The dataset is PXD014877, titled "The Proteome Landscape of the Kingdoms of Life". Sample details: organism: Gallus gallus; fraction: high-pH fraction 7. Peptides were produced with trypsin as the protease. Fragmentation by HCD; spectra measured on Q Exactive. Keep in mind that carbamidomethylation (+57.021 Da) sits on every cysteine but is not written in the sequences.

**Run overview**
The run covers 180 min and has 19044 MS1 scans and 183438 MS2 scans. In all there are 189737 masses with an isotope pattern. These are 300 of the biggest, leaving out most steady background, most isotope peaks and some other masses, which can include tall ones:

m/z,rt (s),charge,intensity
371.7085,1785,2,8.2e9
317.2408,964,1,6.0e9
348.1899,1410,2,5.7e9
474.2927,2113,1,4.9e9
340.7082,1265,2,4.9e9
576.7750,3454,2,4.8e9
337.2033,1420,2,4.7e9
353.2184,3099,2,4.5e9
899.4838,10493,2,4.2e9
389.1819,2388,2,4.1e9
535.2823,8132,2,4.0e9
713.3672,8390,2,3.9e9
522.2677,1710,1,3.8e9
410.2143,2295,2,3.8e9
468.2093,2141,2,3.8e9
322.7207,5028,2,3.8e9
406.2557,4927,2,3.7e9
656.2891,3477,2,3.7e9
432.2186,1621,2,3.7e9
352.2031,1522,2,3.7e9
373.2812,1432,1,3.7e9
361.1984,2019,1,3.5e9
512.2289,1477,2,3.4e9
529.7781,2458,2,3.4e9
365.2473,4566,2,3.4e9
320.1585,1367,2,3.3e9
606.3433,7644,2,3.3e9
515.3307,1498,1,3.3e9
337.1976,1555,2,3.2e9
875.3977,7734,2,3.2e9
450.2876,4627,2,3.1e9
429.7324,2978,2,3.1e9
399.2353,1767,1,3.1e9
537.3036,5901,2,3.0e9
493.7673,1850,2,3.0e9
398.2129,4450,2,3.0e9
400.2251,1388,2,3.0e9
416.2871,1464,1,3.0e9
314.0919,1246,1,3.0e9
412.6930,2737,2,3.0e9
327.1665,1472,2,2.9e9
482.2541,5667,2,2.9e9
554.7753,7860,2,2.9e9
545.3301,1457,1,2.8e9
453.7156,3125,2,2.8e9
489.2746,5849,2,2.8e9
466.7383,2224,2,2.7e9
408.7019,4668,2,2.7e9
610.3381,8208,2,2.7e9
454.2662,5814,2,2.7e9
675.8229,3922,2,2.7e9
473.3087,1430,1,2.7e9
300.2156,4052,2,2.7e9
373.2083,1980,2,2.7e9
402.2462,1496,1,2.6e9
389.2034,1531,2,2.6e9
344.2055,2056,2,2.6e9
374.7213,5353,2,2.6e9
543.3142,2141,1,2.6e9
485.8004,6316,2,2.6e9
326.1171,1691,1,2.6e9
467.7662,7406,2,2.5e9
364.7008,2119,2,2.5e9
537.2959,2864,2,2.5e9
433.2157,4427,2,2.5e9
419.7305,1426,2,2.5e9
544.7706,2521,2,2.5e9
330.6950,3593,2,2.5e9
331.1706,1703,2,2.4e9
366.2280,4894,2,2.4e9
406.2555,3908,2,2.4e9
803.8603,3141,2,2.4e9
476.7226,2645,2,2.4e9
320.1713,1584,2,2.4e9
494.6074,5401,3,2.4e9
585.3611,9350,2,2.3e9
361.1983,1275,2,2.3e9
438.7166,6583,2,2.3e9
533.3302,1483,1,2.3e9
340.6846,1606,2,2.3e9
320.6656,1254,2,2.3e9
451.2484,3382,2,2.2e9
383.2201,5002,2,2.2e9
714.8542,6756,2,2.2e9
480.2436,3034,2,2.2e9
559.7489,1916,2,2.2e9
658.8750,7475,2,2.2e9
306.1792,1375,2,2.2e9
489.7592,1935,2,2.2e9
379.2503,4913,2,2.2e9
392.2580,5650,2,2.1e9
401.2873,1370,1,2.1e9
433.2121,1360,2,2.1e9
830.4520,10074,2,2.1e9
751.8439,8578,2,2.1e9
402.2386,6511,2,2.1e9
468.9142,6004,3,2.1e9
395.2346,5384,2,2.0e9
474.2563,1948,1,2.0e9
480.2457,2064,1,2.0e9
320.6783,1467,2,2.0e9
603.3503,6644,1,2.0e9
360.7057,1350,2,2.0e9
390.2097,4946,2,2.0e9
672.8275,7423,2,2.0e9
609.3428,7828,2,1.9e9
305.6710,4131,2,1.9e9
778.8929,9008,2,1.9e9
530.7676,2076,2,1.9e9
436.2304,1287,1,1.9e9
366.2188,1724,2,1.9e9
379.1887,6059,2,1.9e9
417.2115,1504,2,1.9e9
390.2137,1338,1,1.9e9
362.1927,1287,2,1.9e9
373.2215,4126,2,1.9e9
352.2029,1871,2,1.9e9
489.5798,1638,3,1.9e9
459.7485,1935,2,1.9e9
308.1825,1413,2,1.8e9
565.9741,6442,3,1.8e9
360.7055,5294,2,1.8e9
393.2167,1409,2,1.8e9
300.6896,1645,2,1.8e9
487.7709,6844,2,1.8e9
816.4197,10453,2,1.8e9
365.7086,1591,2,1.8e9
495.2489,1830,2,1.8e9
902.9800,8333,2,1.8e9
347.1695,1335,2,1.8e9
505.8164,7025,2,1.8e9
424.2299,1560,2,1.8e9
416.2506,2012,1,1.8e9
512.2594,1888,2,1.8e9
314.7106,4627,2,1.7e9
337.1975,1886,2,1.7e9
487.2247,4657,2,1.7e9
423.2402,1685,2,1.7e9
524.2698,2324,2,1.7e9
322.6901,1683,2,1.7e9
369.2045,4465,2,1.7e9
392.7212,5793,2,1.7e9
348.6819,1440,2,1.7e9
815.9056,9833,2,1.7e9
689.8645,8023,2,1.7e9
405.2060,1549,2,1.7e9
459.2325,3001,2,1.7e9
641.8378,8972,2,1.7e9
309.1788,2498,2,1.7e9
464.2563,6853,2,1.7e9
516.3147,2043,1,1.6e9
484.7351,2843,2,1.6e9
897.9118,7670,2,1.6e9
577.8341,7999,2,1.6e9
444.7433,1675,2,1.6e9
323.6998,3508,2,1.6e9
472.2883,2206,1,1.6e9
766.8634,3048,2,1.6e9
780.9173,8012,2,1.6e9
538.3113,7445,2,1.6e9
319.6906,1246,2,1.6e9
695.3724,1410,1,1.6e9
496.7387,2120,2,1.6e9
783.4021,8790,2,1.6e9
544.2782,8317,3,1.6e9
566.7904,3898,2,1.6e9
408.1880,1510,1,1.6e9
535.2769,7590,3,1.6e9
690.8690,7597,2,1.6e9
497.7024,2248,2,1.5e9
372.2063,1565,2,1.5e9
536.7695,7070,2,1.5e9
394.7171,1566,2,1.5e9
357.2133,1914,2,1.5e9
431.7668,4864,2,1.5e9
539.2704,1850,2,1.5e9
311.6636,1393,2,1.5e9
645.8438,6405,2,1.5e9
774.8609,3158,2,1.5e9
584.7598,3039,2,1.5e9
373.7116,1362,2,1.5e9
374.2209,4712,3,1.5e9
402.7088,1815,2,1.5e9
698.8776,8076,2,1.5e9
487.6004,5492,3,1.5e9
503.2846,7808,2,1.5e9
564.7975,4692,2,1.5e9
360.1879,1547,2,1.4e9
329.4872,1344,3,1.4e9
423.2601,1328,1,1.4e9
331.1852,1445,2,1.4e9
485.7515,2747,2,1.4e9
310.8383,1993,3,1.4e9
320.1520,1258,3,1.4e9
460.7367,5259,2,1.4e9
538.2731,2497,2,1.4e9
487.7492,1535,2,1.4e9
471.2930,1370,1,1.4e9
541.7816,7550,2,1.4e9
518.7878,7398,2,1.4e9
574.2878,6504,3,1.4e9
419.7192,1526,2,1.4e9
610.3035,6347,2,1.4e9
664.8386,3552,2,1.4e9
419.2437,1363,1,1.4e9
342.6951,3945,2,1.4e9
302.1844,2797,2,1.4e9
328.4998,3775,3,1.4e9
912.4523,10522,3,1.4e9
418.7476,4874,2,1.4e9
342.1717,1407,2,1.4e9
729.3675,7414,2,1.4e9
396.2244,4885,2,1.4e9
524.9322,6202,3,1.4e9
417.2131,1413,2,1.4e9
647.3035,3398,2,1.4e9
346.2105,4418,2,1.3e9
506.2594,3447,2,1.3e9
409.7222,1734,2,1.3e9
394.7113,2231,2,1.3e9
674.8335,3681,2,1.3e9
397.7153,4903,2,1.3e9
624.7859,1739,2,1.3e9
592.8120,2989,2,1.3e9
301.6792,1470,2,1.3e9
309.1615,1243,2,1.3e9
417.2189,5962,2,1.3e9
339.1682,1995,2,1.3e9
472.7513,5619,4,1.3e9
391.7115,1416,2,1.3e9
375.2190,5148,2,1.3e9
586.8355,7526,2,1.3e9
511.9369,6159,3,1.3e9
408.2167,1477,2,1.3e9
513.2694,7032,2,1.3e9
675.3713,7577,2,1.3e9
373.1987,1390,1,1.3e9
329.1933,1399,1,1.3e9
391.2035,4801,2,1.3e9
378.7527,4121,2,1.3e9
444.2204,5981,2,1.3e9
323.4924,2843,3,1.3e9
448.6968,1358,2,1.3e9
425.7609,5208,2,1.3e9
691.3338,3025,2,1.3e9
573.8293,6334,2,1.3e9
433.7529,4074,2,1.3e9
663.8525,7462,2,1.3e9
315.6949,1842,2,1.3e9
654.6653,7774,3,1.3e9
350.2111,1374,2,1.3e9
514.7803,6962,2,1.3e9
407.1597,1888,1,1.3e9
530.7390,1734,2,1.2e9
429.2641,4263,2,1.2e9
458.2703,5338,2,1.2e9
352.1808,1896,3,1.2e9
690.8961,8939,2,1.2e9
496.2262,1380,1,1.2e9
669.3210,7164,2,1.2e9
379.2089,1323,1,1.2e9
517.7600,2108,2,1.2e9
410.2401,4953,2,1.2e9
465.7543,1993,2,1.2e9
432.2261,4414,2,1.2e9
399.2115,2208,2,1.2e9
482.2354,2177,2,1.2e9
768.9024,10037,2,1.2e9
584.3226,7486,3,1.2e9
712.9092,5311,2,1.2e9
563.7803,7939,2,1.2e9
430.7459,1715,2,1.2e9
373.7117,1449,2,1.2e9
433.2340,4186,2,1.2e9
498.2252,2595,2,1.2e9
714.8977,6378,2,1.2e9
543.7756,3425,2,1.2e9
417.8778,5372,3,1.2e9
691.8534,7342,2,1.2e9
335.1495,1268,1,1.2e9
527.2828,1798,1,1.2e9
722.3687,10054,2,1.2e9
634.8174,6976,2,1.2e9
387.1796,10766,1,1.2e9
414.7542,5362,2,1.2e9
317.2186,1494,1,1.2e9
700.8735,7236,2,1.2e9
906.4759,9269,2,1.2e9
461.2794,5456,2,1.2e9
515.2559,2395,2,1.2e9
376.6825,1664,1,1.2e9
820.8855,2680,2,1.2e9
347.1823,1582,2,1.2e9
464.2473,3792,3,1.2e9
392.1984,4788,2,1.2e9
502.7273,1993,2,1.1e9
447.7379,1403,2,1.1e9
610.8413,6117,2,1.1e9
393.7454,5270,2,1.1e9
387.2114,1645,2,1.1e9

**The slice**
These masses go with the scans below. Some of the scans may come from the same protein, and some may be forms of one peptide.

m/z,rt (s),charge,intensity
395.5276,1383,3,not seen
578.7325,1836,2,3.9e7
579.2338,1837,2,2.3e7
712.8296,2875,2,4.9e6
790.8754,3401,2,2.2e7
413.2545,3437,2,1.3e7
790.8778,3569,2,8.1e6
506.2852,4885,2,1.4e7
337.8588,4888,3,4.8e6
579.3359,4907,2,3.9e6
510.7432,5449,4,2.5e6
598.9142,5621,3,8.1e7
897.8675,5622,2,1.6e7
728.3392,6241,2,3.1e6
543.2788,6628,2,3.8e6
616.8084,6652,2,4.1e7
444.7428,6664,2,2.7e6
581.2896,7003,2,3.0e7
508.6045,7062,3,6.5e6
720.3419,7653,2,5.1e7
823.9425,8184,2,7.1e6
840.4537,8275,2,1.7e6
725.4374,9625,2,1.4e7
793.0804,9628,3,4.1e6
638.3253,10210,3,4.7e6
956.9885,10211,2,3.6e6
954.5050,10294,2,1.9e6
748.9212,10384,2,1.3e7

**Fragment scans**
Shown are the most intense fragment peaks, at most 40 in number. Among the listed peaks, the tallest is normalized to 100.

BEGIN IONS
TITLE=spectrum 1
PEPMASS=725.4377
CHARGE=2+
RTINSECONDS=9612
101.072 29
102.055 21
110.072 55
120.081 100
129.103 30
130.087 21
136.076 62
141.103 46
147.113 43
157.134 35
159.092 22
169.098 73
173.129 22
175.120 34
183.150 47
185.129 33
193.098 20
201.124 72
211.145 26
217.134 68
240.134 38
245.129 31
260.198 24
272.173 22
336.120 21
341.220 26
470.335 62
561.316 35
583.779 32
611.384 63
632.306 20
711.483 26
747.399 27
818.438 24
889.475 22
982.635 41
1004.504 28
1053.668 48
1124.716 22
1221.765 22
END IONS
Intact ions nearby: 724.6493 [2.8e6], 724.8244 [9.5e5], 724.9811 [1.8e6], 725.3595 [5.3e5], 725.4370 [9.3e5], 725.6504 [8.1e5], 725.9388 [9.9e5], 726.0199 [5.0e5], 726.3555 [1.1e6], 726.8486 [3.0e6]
Assigned peaks: 147.113 is y1 | 260.198 is y2 | 470.335 is y4 | 711.483 is y6 | 982.635 is y9 | 1053.668 is y10 | 1124.716 is y11 | 1221.765 is y12 | 611.384 is y12^2 | 129.103 is y1-H2O | 130.087 is y1-NH3 | 102.055 is a1 | 201.124 is a2 | 240.134 is int PAA | 101.072 is immonium Q
Leading candidate: EVPAAGTLLQPIIK (99%)

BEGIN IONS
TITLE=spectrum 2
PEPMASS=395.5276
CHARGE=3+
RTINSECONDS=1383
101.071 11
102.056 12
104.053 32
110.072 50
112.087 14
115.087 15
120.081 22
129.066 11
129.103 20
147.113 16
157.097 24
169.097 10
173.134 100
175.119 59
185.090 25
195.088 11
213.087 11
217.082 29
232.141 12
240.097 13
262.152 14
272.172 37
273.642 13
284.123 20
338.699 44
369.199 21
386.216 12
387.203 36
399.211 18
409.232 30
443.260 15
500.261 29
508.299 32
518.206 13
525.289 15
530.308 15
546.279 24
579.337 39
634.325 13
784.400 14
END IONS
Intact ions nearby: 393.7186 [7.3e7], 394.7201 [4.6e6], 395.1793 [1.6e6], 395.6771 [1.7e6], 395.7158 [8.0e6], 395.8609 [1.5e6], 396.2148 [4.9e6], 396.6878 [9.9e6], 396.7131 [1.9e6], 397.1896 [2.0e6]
Assigned peaks: 175.119 is y1 | 232.141 is y2 | 369.199 is y3 | 525.289 is y5 | 784.400 is y8 | 185.090 is b2 | 157.097 is a2 | 102.056 is immonium E | 110.072 is immonium H | 112.087 is immonium R-NH3
Leading candidate: SPSETSAGVHGR (99%)

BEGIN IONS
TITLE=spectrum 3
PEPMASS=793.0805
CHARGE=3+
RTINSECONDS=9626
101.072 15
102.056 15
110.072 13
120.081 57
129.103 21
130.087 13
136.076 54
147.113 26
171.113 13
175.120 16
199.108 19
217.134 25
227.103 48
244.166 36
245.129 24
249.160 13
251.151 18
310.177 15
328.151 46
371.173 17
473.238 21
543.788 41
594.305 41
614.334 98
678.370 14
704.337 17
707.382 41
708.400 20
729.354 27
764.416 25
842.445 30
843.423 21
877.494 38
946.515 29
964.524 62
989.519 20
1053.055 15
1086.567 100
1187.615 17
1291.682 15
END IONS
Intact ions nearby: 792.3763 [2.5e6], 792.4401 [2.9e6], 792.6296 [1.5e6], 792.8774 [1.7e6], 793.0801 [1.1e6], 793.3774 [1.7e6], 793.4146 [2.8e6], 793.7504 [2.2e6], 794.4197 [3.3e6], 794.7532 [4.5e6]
Assigned peaks: 147.113 is y1 | 244.166 is y2 | 614.334 is y5 | 842.445 is y7 | 989.519 is y8 | 1086.567 is y9 | 543.788 is y9^2 | 1187.615 is y10 | 251.151 is b2 | 594.305 is b5 | 707.382 is b6 | 877.494 is b8 | 964.524 is b9 | 129.103 is y1-H2O | 130.087 is y1-NH3 | 946.515 is b9-H2O | 171.113 is int IG | 199.108 is int TP | 217.134 is int PF-CO | 227.103 is int PE | 245.129 is int PF | 328.151 is int PET | 371.173 is int PCL | 473.238 is int PFLD | 101.072 is immonium Q | 102.056 is immonium E | 110.072 is immonium H | 120.081 is immonium F
Leading candidate: LHSQQIGLSPETPFLDPCLPK (99%)

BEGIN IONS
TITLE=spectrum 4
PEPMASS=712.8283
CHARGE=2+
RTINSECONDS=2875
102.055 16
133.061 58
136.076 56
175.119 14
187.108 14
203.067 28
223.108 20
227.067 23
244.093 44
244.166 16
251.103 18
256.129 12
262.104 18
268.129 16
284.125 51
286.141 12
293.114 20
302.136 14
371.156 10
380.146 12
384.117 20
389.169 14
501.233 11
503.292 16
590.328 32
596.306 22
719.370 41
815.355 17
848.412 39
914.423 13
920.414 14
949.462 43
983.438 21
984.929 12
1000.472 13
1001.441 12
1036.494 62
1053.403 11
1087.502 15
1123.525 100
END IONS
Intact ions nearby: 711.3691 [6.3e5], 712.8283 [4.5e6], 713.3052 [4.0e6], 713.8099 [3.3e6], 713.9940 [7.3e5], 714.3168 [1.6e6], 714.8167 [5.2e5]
Assigned peaks: 175.119 is y1 | 503.292 is y4 | 590.328 is y5 | 719.370 is y6 | 848.412 is y7 | 949.462 is y8 | 1036.494 is y9 | 1123.525 is y10 | 203.067 is b2 | 302.136 is b3 | 389.169 is b4 | 284.125 is b3-H2O | 371.156 is b4-H2O | 187.108 is int SV | 102.055 is immonium E
Leading candidate: DSVSSTEESSLQR (99%)

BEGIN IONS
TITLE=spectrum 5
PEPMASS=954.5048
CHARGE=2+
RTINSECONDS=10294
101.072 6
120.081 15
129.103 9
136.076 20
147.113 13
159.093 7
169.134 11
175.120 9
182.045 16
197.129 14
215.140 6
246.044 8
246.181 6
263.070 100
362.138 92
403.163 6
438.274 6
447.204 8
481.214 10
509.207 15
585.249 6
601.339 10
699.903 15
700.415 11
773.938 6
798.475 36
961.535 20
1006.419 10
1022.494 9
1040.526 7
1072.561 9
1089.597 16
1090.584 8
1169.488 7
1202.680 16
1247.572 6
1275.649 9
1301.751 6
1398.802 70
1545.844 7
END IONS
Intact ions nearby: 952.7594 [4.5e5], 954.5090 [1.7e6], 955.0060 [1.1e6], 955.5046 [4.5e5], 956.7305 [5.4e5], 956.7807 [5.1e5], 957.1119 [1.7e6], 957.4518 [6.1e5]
Assigned peaks: 147.113 is y1 | 246.181 is y2 | 798.475 is y7 | 961.535 is y8 | 1089.597 is y9 | 1202.680 is y10 | 1301.751 is y11 | 1398.802 is y12 | 699.903 is y12^2 | 263.070 is b2 | 362.138 is b3 | 509.207 is b4 | 129.103 is y1-H2O | 1072.561 is y9-NH3 | 481.214 is a4 | 169.134 is int PV-CO | 197.129 is int PV | 438.274 is int PVIQ | 601.339 is int PVIQY | 101.072 is immonium Q | 120.081 is immonium F | 136.076 is immonium Y
Leading candidate: DM(ox)VFPVIQYPNEVIVK via the M+1 peak (99%)

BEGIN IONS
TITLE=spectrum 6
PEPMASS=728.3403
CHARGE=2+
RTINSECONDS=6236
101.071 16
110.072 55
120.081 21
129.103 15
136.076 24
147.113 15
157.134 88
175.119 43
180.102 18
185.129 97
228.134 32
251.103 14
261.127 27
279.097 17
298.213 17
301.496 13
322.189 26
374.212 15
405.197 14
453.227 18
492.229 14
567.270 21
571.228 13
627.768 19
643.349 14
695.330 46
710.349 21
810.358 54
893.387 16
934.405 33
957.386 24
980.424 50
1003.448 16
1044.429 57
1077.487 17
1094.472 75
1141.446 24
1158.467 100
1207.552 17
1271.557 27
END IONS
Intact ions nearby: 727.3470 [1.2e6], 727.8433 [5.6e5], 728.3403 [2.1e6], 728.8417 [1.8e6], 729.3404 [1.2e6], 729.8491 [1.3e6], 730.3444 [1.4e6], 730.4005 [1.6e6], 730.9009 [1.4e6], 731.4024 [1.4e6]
Assigned peaks: 175.119 is y1 | 322.189 is y2 | 453.227 is y3 | 567.270 is y4 | 695.330 is y5 | 810.358 is y6 | 957.386 is y7 | 1044.429 is y8 | 1158.467 is y9 | 1271.557 is y10 | 185.129 is b2 | 298.213 is b3 | 1003.448 is b9 | 980.424 is y8-CH4SO | 1094.472 is y9-CH4SO | 1141.446 is y9-NH3 | 571.228 is y9-NH3^2 | 1207.552 is y10-CH4SO | 627.768 is y10-NH3^2 | 157.134 is a2 | 228.134 is int IN | 101.071 is immonium Q | 120.081 is immonium F
Leading candidate: ALINSM(ox)DQNMFR (99%)

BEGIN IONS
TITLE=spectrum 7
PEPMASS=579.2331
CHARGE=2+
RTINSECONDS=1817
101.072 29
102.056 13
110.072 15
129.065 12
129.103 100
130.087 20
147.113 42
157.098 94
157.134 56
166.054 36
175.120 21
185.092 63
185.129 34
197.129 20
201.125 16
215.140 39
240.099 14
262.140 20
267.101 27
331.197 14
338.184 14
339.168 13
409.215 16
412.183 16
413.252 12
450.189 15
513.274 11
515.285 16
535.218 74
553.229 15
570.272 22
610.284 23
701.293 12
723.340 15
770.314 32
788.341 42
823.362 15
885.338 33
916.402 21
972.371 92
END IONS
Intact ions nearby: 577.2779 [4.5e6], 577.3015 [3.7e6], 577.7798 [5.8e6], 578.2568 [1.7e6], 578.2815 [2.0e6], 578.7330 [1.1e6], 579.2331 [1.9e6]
Assigned peaks: 147.113 is y1 | 262.140 is y2 | 610.284 is y5 | 770.314 is y6 | 885.338 is y7 | 972.371 is y8 | 535.218 is y9^2 | 185.092 is b2 | 129.103 is y1-H2O | 130.087 is y1-NH3 | 157.098 is a2
Leading candidate: SPSDCSNFDK via the M+1 peak (99%)

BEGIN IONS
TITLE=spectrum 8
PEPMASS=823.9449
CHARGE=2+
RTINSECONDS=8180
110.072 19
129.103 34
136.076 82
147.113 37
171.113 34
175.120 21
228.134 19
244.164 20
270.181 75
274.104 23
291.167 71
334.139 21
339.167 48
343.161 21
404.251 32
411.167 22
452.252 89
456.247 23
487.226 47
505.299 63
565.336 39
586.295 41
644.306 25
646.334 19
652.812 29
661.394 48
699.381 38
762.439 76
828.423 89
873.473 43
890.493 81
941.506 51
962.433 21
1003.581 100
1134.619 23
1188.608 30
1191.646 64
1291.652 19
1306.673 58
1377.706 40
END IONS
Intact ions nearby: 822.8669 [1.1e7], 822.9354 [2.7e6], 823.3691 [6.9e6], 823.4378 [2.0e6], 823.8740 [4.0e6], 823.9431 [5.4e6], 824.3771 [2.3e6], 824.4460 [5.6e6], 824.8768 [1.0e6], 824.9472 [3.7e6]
Assigned peaks: 147.113 is y1 | 291.167 is y3 | 404.251 is y4 | 505.299 is y5 | 661.394 is y7 | 762.439 is y8 | 890.493 is y9 | 1003.581 is y10 | 1134.619 is y11 | 1191.646 is y12 | 1306.673 is y13 | 1377.706 is y14 | 171.113 is b2 | 270.181 is b3 | 456.247 is b5 | 644.306 is b7 | 129.103 is y1-H2O | 873.473 is y9-NH3 | 228.134 is int GVA | 343.161 is int GVAD
Leading candidate: LGVADGMLQTGVTIGSK (98%)

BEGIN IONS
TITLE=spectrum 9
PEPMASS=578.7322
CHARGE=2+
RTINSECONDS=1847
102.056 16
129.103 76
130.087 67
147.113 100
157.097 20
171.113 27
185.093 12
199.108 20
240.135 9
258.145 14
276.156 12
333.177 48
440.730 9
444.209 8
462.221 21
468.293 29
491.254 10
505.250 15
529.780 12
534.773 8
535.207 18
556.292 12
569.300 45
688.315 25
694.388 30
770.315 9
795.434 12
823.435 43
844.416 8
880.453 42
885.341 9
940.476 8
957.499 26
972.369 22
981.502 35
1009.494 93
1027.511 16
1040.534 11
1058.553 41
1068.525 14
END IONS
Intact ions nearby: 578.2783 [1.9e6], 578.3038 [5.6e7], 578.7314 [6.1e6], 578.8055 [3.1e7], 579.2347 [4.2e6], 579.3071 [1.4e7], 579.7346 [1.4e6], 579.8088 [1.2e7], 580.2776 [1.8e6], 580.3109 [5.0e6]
Assigned peaks: 147.113 is y1 | 770.315 is y6 | 885.341 is y7 | 972.369 is y8 | 185.093 is b2 | 129.103 is y1-H2O | 130.087 is y1-NH3 | 157.097 is a2
Leading candidate: SPSDCSNFDK (95%)

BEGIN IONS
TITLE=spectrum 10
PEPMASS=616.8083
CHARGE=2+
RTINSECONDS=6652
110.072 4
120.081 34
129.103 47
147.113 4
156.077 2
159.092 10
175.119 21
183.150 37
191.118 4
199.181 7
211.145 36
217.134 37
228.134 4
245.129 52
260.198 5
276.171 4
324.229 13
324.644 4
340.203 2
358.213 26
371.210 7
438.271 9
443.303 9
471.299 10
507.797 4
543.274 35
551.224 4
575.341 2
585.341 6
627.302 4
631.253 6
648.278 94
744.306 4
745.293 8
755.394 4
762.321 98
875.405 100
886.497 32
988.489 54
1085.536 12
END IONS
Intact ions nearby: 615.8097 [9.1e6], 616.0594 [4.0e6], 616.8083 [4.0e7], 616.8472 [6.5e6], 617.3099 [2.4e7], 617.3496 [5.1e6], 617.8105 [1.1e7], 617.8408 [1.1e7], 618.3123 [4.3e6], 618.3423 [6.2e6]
Assigned peaks: 175.119 is y1 | 551.224 is y4 | 648.278 is y5 | 324.644 is y5^2 | 762.321 is y6 | 875.405 is y7 | 988.489 is y8 | 1085.536 is y9 | 543.274 is y9^2 | 245.129 is b2 | 358.213 is b3 | 471.299 is b4 | 585.341 is b5 | 631.253 is y5-NH3 | 744.306 is y6-H2O | 745.293 is y6-NH3 | 340.203 is b3-H2O | 217.134 is a2 | 443.303 is a4 | 183.150 is int PI-CO | 211.145 is int PI | 228.134 is int IN | 324.229 is int PII | 438.271 is int PIIN | 120.081 is immonium F
Leading candidate: FPIINPTCDR (99%)

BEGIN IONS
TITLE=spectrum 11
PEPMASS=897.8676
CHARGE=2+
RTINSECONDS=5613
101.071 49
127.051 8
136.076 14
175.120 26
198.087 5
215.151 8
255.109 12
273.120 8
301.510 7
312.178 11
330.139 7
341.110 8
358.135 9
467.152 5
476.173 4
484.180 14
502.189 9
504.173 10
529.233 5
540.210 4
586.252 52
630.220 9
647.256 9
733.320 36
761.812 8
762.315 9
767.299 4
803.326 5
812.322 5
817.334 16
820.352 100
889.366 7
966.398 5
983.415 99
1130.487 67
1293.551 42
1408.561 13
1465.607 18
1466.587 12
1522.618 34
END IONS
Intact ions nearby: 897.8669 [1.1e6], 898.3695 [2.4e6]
Assigned peaks: 175.120 is y1 | 312.178 is y2 | 529.233 is y4 | 586.252 is y5 | 733.320 is y6 | 820.352 is y7 | 983.415 is y8 | 1130.487 is y9 | 1293.551 is y10 | 1465.607 is y12 | 1522.618 is y13 | 761.812 is y13^2 | 273.120 is b3 | 330.139 is b4 | 502.189 is b6 | 812.322 is b8 | 803.326 is y7-NH3 | 966.398 is y8-NH3 | 817.334 is y14-NH3^2 | 127.051 is b2-H2O | 255.109 is b3-H2O | 484.180 is b6-H2O | 358.135 is int QGGD | 101.071 is immonium Q | 136.076 is immonium Y | 762.315 is y13^2+i
Leading candidate: GSQGGDYFYSFGGCHR (99%)

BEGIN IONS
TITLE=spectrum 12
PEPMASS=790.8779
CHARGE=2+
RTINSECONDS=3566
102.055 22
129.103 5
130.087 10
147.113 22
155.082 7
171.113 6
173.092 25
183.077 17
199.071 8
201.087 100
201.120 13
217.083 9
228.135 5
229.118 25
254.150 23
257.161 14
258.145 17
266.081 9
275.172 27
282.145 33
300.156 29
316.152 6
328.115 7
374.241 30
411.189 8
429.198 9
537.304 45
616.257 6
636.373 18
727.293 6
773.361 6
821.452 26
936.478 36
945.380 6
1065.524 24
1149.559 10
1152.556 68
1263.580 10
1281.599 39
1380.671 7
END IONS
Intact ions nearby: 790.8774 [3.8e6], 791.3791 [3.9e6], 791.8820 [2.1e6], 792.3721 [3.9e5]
Assigned peaks: 147.113 is y1 | 275.172 is y2 | 374.241 is y3 | 537.304 is y4 | 636.373 is y5 | 821.452 is y7 | 936.478 is y8 | 1065.524 is y9 | 1152.556 is y10 | 1281.599 is y11 | 1380.671 is y12 | 201.087 is b2 | 300.156 is b3 | 429.198 is b4 | 945.380 is b9 | 129.103 is y1-H2O | 130.087 is y1-NH3 | 257.161 is y2-H2O | 258.145 is y2-NH3 | 1263.580 is y11-H2O | 183.077 is b2-H2O | 282.145 is b3-H2O | 411.189 is b4-H2O | 102.055 is a1 | 173.092 is a2 | 171.113 is int AV | 199.071 is int ES-H2O | 217.083 is int ES | 228.135 is int QV | 229.118 is int VE | 316.152 is int VES
Leading candidate: EAVESEN(deam)GQVYVQK (99%)

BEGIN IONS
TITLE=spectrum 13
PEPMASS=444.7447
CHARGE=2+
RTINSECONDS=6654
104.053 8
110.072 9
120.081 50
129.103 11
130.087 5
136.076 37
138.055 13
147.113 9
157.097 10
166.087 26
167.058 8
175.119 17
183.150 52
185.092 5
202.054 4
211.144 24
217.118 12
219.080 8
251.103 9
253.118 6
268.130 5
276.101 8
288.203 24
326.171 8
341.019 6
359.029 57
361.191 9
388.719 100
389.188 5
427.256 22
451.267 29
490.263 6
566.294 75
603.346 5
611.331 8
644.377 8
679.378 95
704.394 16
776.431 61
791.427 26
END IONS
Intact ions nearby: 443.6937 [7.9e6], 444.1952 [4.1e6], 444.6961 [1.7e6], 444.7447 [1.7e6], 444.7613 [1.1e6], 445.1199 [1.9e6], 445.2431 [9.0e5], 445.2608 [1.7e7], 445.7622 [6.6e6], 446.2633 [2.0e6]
Assigned peaks: 175.119 is y1 | 288.203 is y2 | 603.346 is y5 | 704.394 is y6 | 791.427 is y7 | 185.092 is b2 | 268.130 is b3-H2O | 157.097 is a2
Leading candidate: PSTSDLLR (65%); or PSTLSDLR (20%); or something unlisted (15%)
The fragments do not clearly separate these candidates.

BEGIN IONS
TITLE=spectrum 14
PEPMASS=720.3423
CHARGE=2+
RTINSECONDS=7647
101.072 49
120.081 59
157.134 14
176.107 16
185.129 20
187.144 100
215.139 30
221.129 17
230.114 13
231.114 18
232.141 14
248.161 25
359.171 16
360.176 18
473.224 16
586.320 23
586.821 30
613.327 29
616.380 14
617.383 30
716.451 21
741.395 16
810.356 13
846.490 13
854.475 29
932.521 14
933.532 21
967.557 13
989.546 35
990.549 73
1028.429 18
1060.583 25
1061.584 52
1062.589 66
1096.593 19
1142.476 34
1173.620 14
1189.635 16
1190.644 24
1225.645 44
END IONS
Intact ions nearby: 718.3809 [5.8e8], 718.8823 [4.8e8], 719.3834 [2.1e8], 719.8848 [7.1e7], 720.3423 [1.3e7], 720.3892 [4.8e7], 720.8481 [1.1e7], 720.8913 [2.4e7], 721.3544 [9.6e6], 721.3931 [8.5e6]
Against scan 6, the neutral mass is about 16.00 Da lighter. The peaks in common include that scan's b2 and y6. Shifted by that mass: that scan's y8 to 1028.429, y9 to 1142.476.
Assigned peaks: 810.356 is y6 | 1028.429 is y8 | 1142.476 is y9 | 185.129 is b2 | 157.134 is a2 | 101.072 is immonium Q | 120.081 is immonium F
Leading candidate: ALINSMDQNMFR (90%)

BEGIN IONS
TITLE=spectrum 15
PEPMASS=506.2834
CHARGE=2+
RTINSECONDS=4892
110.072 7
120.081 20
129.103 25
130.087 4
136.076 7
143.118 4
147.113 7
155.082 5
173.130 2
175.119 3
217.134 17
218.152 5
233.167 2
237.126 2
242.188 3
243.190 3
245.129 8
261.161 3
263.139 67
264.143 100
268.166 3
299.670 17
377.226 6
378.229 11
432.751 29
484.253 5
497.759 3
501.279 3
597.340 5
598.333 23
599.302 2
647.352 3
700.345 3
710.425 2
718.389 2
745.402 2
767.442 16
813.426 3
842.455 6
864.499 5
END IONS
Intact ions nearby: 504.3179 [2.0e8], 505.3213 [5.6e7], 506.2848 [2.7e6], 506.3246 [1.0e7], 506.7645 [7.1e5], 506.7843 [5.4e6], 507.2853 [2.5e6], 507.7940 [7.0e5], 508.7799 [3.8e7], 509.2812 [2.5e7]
Assigned peaks: 147.113 is y1 | 218.152 is y2 | 484.253 is y4 | 597.340 is y5 | 710.425 is y6 | 767.442 is y7 | 864.499 is y8 | 432.751 is y8^2 | 245.129 is b2 | 129.103 is y1-H2O | 130.087 is y1-NH3 | 217.134 is a2 | 268.166 is int PGL | 647.352 is int PGLLHE | 110.072 is immonium H | 120.081 is immonium F
Leading candidate: FPGLLHEAK (99%)

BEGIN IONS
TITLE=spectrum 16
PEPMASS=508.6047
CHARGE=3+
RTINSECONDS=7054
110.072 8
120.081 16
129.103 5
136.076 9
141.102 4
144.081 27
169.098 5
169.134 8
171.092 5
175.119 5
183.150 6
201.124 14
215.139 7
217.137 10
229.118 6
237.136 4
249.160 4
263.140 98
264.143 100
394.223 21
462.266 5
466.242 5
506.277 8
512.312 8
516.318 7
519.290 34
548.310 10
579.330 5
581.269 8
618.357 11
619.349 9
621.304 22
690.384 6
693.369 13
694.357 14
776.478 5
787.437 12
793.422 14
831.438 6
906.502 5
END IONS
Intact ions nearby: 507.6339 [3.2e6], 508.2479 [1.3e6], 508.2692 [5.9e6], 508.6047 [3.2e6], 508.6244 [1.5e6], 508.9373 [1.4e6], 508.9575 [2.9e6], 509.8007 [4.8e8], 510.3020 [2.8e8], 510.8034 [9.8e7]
Assigned peaks: 175.119 is y1 | 506.277 is y4 | 621.304 is y5 | 831.438 is y7 | 237.136 is b2 | 466.242 is b5 | 579.330 is b6 | 693.369 is b7 | 110.072 is immonium H
Leading candidate: VHAASLNPIDLSMR (90%)

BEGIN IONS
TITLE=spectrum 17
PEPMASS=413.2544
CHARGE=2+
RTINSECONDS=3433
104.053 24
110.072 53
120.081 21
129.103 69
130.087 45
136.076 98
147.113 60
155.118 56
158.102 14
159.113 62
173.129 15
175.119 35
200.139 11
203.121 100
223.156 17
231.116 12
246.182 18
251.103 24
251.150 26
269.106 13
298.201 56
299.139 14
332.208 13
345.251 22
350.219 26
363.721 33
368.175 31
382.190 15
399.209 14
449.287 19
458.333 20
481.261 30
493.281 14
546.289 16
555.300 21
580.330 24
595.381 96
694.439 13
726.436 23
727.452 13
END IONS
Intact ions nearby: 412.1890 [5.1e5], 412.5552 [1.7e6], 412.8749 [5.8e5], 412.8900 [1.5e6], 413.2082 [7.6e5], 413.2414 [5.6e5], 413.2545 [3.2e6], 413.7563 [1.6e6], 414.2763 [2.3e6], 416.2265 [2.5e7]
Assigned peaks: 147.113 is y1 | 246.182 is y2 | 345.251 is y3 | 458.333 is y4 | 298.201 is y5^2 | 726.436 is y6 | 363.721 is y6^2 | 231.116 is b2 | 368.175 is b3 | 481.261 is b4 | 580.330 is b5 | 129.103 is y1-H2O | 130.087 is y1-NH3 | 203.121 is a2 | 223.156 is int HI-CO | 251.150 is int HI | 269.106 is int MH | 350.219 is int HIV | 382.190 is int MHI | 449.287 is int HIVV | 104.053 is immonium M | 110.072 is immonium H
Leading candidate: VMHIVVK (99%)

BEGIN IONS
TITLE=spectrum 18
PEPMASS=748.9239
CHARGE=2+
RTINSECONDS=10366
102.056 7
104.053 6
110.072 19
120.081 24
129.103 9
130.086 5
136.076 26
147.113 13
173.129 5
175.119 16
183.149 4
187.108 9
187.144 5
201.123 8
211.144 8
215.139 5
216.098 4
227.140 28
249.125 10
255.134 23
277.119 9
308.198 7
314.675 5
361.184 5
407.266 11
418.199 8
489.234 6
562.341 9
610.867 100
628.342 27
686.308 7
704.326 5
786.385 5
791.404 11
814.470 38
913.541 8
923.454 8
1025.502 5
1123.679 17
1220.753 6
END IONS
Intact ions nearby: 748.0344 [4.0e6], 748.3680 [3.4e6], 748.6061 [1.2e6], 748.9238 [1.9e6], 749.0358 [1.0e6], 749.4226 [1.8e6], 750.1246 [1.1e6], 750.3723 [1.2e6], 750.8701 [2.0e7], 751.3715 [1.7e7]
Assigned peaks: 147.113 is y1 | 814.470 is y7 | 913.541 is y8 | 1123.679 is y10 | 562.341 is y10^2 | 610.867 is y11^2 | 277.119 is b2 | 129.103 is y1-H2O | 130.086 is y1-NH3 | 102.056 is a1 | 249.125 is a2 | 183.149 is int PL-CO | 187.144 is int IT-CO | 211.144 is int PL | 215.139 is int IT | 308.198 is int PPL | 407.266 is int PPLV | 120.081 is immonium F
Leading candidate: EFPPLVPQDITLK (90%)

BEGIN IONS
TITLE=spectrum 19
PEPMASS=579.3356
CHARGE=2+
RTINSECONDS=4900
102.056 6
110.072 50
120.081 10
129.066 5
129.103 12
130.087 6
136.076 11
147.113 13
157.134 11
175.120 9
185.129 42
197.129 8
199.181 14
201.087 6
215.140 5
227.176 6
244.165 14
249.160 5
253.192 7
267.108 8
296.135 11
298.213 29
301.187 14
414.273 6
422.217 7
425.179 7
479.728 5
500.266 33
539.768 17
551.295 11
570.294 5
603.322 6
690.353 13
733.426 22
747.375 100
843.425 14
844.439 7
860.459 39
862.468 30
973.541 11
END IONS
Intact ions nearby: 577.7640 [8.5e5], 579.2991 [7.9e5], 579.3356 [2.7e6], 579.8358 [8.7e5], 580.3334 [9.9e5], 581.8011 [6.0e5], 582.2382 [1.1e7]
Assigned peaks: 175.120 is y1 | 603.322 is y5 | 690.353 is y6 | 747.375 is y7 | 860.459 is y8 | 973.541 is y9 | 185.129 is b2 | 298.213 is b3 | 843.425 is y8-NH3 | 422.217 is y8-NH3^2 | 157.134 is a2 | 199.181 is int LI-CO | 227.176 is int LI
Leading candidate: LALIGSTQQAR (99%)

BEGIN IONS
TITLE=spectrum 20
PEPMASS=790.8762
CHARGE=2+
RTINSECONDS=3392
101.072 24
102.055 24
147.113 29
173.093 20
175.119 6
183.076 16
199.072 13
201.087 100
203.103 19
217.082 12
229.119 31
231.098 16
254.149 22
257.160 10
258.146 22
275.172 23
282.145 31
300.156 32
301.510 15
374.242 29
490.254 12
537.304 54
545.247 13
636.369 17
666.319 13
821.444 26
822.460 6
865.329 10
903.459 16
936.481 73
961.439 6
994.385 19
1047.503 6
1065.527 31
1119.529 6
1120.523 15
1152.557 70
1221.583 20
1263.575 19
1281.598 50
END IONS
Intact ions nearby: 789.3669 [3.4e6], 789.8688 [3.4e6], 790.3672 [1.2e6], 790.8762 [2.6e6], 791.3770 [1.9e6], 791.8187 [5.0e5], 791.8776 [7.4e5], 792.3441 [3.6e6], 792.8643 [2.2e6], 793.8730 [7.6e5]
The same precursor as scan 12, but 3 min earlier. Shared peaks include scan 12's y2, y3, y4, y5, y8, y9, y10 and y11.
Assigned peaks: 147.113 is y1 | 275.172 is y2 | 374.242 is y3 | 537.304 is y4 | 636.369 is y5 | 936.481 is y8 | 1065.527 is y9 | 1152.557 is y10 | 1281.598 is y11 | 201.087 is b2 | 300.156 is b3 | 257.160 is y2-H2O | 258.146 is y2-NH3 | 183.076 is b2-H2O | 282.145 is b3-H2O | 102.055 is a1 | 173.093 is a2 | 199.072 is int ES-H2O | 217.082 is int ES | 229.119 is int VE | 101.072 is immonium Q
Leading candidate: EAVESEN(deam)GQVYVQK (98%)

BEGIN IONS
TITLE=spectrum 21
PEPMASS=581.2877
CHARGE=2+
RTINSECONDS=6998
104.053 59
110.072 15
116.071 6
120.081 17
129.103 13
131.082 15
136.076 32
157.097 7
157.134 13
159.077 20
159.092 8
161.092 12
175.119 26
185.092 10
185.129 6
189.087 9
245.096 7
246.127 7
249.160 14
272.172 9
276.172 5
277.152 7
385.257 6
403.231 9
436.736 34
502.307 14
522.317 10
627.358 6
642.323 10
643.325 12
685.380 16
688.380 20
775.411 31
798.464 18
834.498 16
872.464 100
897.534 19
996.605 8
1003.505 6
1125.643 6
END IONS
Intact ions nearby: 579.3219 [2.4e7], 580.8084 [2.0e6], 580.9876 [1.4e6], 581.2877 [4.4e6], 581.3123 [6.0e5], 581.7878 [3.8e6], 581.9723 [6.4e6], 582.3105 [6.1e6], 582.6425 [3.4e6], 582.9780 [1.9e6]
Assigned peaks: 175.119 is y1 | 403.231 is y3 | 688.380 is y5 | 775.411 is y6 | 872.464 is y7 | 436.736 is y7^2 | 1003.505 is y8 | 159.077 is b2 | 131.082 is a2 | 157.097 is int PS-CO | 185.092 is int PS | 104.053 is immonium M | 159.092 is immonium W
Leading candidate: SAMPSWVIDR (99%)
Probably mixed in: TSNSTGAEVVLYHLPR (3+), giving 189.087 is b2 | 272.172 is y2 | 385.257 is y3 | 522.317 is y4 | 685.380 is y5 | 798.464 is y6 | 897.534 is y7 | 996.605 is y8 | 1125.643 is y9

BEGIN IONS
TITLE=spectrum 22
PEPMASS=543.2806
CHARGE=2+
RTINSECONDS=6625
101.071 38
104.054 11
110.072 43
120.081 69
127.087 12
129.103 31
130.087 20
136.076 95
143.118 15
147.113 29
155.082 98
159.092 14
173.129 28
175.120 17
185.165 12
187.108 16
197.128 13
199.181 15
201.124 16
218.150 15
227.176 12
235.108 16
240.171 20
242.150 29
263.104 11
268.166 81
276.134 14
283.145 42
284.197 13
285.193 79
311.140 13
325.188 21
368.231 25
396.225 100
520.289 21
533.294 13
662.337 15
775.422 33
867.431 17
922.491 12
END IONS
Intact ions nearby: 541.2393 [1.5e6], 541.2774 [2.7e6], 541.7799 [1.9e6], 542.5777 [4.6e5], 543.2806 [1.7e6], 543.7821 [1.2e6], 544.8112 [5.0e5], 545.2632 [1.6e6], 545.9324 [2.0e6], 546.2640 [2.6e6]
Assigned peaks: 147.113 is y1 | 218.150 is y2 | 533.294 is y5 | 662.337 is y6 | 775.422 is y7 | 922.491 is y8 | 311.140 is b2 | 129.103 is y1-H2O | 130.087 is y1-NH3 | 201.124 is y2-NH3 | 283.145 is a2 | 396.225 is a3 | 120.081 is immonium F | 136.076 is immonium Y
Leading candidate: YFLEISDAK (95%)

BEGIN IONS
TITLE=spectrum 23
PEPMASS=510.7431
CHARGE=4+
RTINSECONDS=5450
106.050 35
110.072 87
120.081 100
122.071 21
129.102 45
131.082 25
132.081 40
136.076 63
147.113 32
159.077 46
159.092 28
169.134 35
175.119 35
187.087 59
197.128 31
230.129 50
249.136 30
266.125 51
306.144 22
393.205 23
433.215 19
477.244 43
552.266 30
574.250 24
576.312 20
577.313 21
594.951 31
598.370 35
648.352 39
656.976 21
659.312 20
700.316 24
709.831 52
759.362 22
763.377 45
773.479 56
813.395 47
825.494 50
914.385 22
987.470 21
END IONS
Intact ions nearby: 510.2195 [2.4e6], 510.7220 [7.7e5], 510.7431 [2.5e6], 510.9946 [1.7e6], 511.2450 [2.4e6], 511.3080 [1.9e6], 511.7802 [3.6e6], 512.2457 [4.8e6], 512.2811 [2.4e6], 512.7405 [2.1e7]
Assigned peaks: 175.119 is y1 | 577.313 is y5 | 648.352 is y6 | 763.377 is y7 | 987.470 is y9 | 574.250 is y10^2 | 659.312 is y12^2 | 709.831 is y13^2 | 759.362 is y14^2 | 552.266 is y15^3 | 594.951 is y17^3 | 656.976 is y18^3 | 230.129 is a2 | 266.125 is int GAH | 110.072 is immonium H | 159.092 is immonium W
Leading candidate: AWGAHVTAVCSHDAGTLMR (99%)

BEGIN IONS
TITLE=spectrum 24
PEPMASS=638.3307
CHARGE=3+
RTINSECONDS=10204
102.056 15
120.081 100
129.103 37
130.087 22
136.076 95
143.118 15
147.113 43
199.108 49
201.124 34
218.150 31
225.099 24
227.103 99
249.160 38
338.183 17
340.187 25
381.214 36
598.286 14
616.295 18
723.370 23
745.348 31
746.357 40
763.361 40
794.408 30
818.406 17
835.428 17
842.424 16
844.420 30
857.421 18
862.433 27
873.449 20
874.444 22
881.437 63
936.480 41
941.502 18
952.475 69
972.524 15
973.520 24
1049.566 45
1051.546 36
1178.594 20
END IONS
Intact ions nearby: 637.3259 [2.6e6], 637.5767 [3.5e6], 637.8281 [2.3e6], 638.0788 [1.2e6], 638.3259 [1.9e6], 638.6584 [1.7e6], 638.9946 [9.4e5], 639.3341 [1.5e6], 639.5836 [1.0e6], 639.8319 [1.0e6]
Assigned peaks: 147.113 is y1 | 381.214 is y3 | 723.370 is y6 | 794.408 is y7 | 881.437 is y8 | 952.475 is y9 | 1051.546 is y10 | 616.295 is b6 | 763.361 is b7 | 862.433 is b8 | 129.103 is y1-H2O | 130.087 is y1-NH3 | 598.286 is b6-H2O | 745.348 is b7-H2O | 844.420 is b8-H2O | 201.124 is int LS | 102.056 is immonium E | 120.081 is immonium F
Leading candidate: QGTLSEFVVASANEVSFK (90%)

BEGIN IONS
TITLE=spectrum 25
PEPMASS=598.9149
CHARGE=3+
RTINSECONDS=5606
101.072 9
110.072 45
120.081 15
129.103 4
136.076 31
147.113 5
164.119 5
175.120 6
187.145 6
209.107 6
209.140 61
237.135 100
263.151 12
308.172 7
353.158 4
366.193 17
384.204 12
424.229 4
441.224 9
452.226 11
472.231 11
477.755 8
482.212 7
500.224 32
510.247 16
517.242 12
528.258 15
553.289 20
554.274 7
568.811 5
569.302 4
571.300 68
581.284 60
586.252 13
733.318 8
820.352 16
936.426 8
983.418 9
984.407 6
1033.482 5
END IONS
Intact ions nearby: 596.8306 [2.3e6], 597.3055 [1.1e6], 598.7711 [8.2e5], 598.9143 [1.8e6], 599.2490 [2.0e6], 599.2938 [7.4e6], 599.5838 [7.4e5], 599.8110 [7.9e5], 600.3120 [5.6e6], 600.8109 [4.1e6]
Assigned peaks: 175.120 is y1 | 586.252 is y5 | 733.318 is y6 | 820.352 is y7 | 983.418 is y8 | 353.158 is b5-H2O | 101.072 is a2 | 110.072 is immonium H | 120.081 is immonium F | 136.076 is immonium Y
Leading candidate: GAQGGDYYYSFGGCHR (65%); or GSQGGDYFYSFGGCHR (25%)
The fragments do not clearly separate these candidates.

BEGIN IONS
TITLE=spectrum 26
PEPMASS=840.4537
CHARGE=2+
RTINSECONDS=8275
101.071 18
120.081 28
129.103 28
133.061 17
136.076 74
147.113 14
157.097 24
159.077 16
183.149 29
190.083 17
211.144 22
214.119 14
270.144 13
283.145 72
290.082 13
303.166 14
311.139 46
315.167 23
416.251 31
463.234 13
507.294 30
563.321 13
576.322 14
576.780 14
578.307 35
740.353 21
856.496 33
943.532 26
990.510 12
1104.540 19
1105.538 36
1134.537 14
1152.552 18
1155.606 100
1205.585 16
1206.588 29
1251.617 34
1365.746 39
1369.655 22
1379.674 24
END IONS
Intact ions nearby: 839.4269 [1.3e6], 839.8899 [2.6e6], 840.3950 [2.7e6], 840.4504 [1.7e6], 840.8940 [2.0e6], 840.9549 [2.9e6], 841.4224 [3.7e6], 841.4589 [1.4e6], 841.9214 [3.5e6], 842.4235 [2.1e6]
Assigned peaks: 147.113 is y1 | 416.251 is y4 | 563.321 is y5 | 856.496 is y8 | 943.532 is y9 | 1155.606 is y11 | 578.307 is y11^2 | 1365.746 is y13 | 157.097 is b2 | 214.119 is b3 | 315.167 is b4 | 507.294 is b6-H2O | 129.103 is a2 | 159.077 is int GT | 183.149 is int PL-CO | 211.144 is int PL | 270.144 is int PTA | 120.081 is immonium F
Leading candidate: GVGTPLPDSPPVFPTAK (99%)

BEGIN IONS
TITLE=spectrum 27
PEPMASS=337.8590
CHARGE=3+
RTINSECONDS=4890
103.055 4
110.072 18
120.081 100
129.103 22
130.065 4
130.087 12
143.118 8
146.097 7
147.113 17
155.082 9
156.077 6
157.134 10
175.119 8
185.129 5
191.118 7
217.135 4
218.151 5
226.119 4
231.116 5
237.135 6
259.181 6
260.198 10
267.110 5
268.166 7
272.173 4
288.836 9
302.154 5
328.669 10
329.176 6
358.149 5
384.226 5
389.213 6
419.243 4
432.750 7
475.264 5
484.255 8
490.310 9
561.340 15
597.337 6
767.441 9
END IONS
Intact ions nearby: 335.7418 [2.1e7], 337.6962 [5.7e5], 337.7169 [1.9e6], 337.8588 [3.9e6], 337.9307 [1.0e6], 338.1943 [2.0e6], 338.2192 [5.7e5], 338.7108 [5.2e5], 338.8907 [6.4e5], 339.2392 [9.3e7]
Same neutral mass as scan 15, in a different charge state and at about the same time. Shared peaks include scan 15's y1, y2, y4, y5, y7 and y8^2.
Assigned peaks: 147.113 is y1 | 218.151 is y2 | 484.255 is y4 | 597.337 is y5 | 767.441 is y7 | 384.226 is y7^2 | 432.750 is y8^2 | 288.836 is y8^3 | 302.154 is b3 | 129.103 is y1-H2O | 130.087 is y1-NH3 | 217.135 is a2 | 155.082 is int PG | 267.110 is int HE | 268.166 is int PGL | 110.072 is immonium H | 120.081 is immonium F
Leading candidate: FPGLLHEAK (99%)

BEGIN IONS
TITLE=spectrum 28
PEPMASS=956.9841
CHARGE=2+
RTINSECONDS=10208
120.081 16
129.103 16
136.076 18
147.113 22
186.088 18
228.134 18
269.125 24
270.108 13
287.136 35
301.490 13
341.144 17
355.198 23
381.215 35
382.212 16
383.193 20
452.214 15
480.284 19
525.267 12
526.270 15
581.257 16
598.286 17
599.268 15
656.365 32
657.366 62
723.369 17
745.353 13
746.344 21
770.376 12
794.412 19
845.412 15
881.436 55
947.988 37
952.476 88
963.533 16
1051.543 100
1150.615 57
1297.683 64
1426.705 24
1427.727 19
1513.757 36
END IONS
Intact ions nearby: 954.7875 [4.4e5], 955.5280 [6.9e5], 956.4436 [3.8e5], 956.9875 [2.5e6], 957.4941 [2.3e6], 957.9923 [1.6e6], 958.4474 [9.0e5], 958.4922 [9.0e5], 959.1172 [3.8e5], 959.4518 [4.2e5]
Same neutral mass as scan 24, at another charge and at about the same time. The peaks in common include scan 24's y1, y3, y6, y7, y8, y9 and y10.
Assigned peaks: 147.113 is y1 | 381.215 is y3 | 480.284 is y4 | 723.369 is y6 | 794.412 is y7 | 881.436 is y8 | 952.476 is y9 | 1051.543 is y10 | 1150.615 is y11 | 1297.683 is y12 | 1513.757 is y14 | 186.088 is b2 | 287.136 is b3 | 129.103 is y1-H2O | 269.125 is b3-H2O | 270.108 is b3-NH3 | 382.212 is b4-H2O | 383.193 is b4-NH3 | 598.286 is b6-H2O | 599.268 is b6-NH3 | 745.353 is b7-H2O | 746.344 is b7-NH3 | 845.412 is b8-NH3 | 947.988 is prec-H2O^2 | 120.081 is immonium F
Leading candidate: QGTLSEFVVASANEVSFK (99%)

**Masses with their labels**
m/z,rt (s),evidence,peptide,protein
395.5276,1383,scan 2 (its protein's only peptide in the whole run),SPSETSAGVHGR,SCARF2 (rests on one peptide)
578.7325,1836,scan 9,SPSDCSNFDK,PRKCQ
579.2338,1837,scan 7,SPSDCSNFDK via the M+1 peak,PRKCQ
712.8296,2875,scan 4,DSVSSTEESSLQR,DCUN1D3
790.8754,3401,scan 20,EAVESEN(deam)GQVYVQK,PRKCQ
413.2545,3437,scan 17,VMHIVVK,PRKCQ
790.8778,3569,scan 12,EAVESEN(deam)GQVYVQK,PRKCQ
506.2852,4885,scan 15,FPGLLHEAK,DCUN1D3
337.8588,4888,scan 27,FPGLLHEAK,DCUN1D3
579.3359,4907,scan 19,LALIGSTQQAR,PRKCQ
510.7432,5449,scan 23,AWGAHVTAVCSHDAGTLMR,RTN4IP1
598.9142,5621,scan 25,GAQGGDYYYSFGGCHR (uncertain),-
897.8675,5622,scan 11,GSQGGDYFYSFGGCHR,SRXN1
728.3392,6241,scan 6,ALINSM(ox)DQNMFR,PRKCQ
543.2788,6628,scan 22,YFLEISDAK,PRKCQ
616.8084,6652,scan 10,FPIINPTCDR,NOA1
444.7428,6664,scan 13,PSTSDLLR (uncertain),-
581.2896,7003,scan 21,SAMPSWVIDR,RTN4IP1
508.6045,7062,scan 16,VHAASLNPIDLSMR,RTN4IP1
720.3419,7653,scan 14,ALINSMDQNMFR,PRKCQ
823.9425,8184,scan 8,LGVADGMLQTGVTIGSK,RTN4IP1
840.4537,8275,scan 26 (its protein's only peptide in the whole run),GVGTPLPDSPPVFPTAK,SLC39A11 (rests on one peptide)
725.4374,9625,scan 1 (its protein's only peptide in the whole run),EVPAAGTLLQPIIK,BLOC1S5 (rests on one peptide)
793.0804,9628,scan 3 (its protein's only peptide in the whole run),LHSQQIGLSPETPFLDPCLPK,ENTPD7 (rests on one peptide)
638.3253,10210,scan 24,QGTLSEFVVASANEVSFK,RTN4IP1
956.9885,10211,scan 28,QGTLSEFVVASANEVSFK,RTN4IP1
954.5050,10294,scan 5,DM(ox)VFPVIQYPNEVIVK via the M+1 peak,RTN4IP1
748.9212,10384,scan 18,EFPPLVPQDITLK,NOA1

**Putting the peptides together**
- Scans 4, 15 and 27: 2 peptides of Defective in cullin neddylation 1 domain containing 3 (DCUN1D3, E1BTK1). These scans cover residues 77-89 and 165-173 of its 303 residues.
- Scans 5, 8, 16, 21, 23, 24 and 28: 6 peptides of NAD(P)H oxidoreductase RTN4IP1, mitochondrial (RTN4IP1, A0A8V0YKC1). These scans cover residues 31-40, 52-81, 142-159, 217-235 and 301-317 of its 426 residues.
- Scans 6, 7, 9, 12, 14, 17, 19, 20 and 22: 6 peptides of Protein kinase C (PRKCQ, A0A8V0XNK8). These scans cover residues 35-48, 69-75, 121-129, 292-302, 665-674 and 689-700 of its 714 residues.
- Scans 10 and 18: 2 peptides of Nitric oxide associated 1 (NOA1, A0A8V0XL92). These scans cover residues 329-338 and 535-547 of its 631 residues.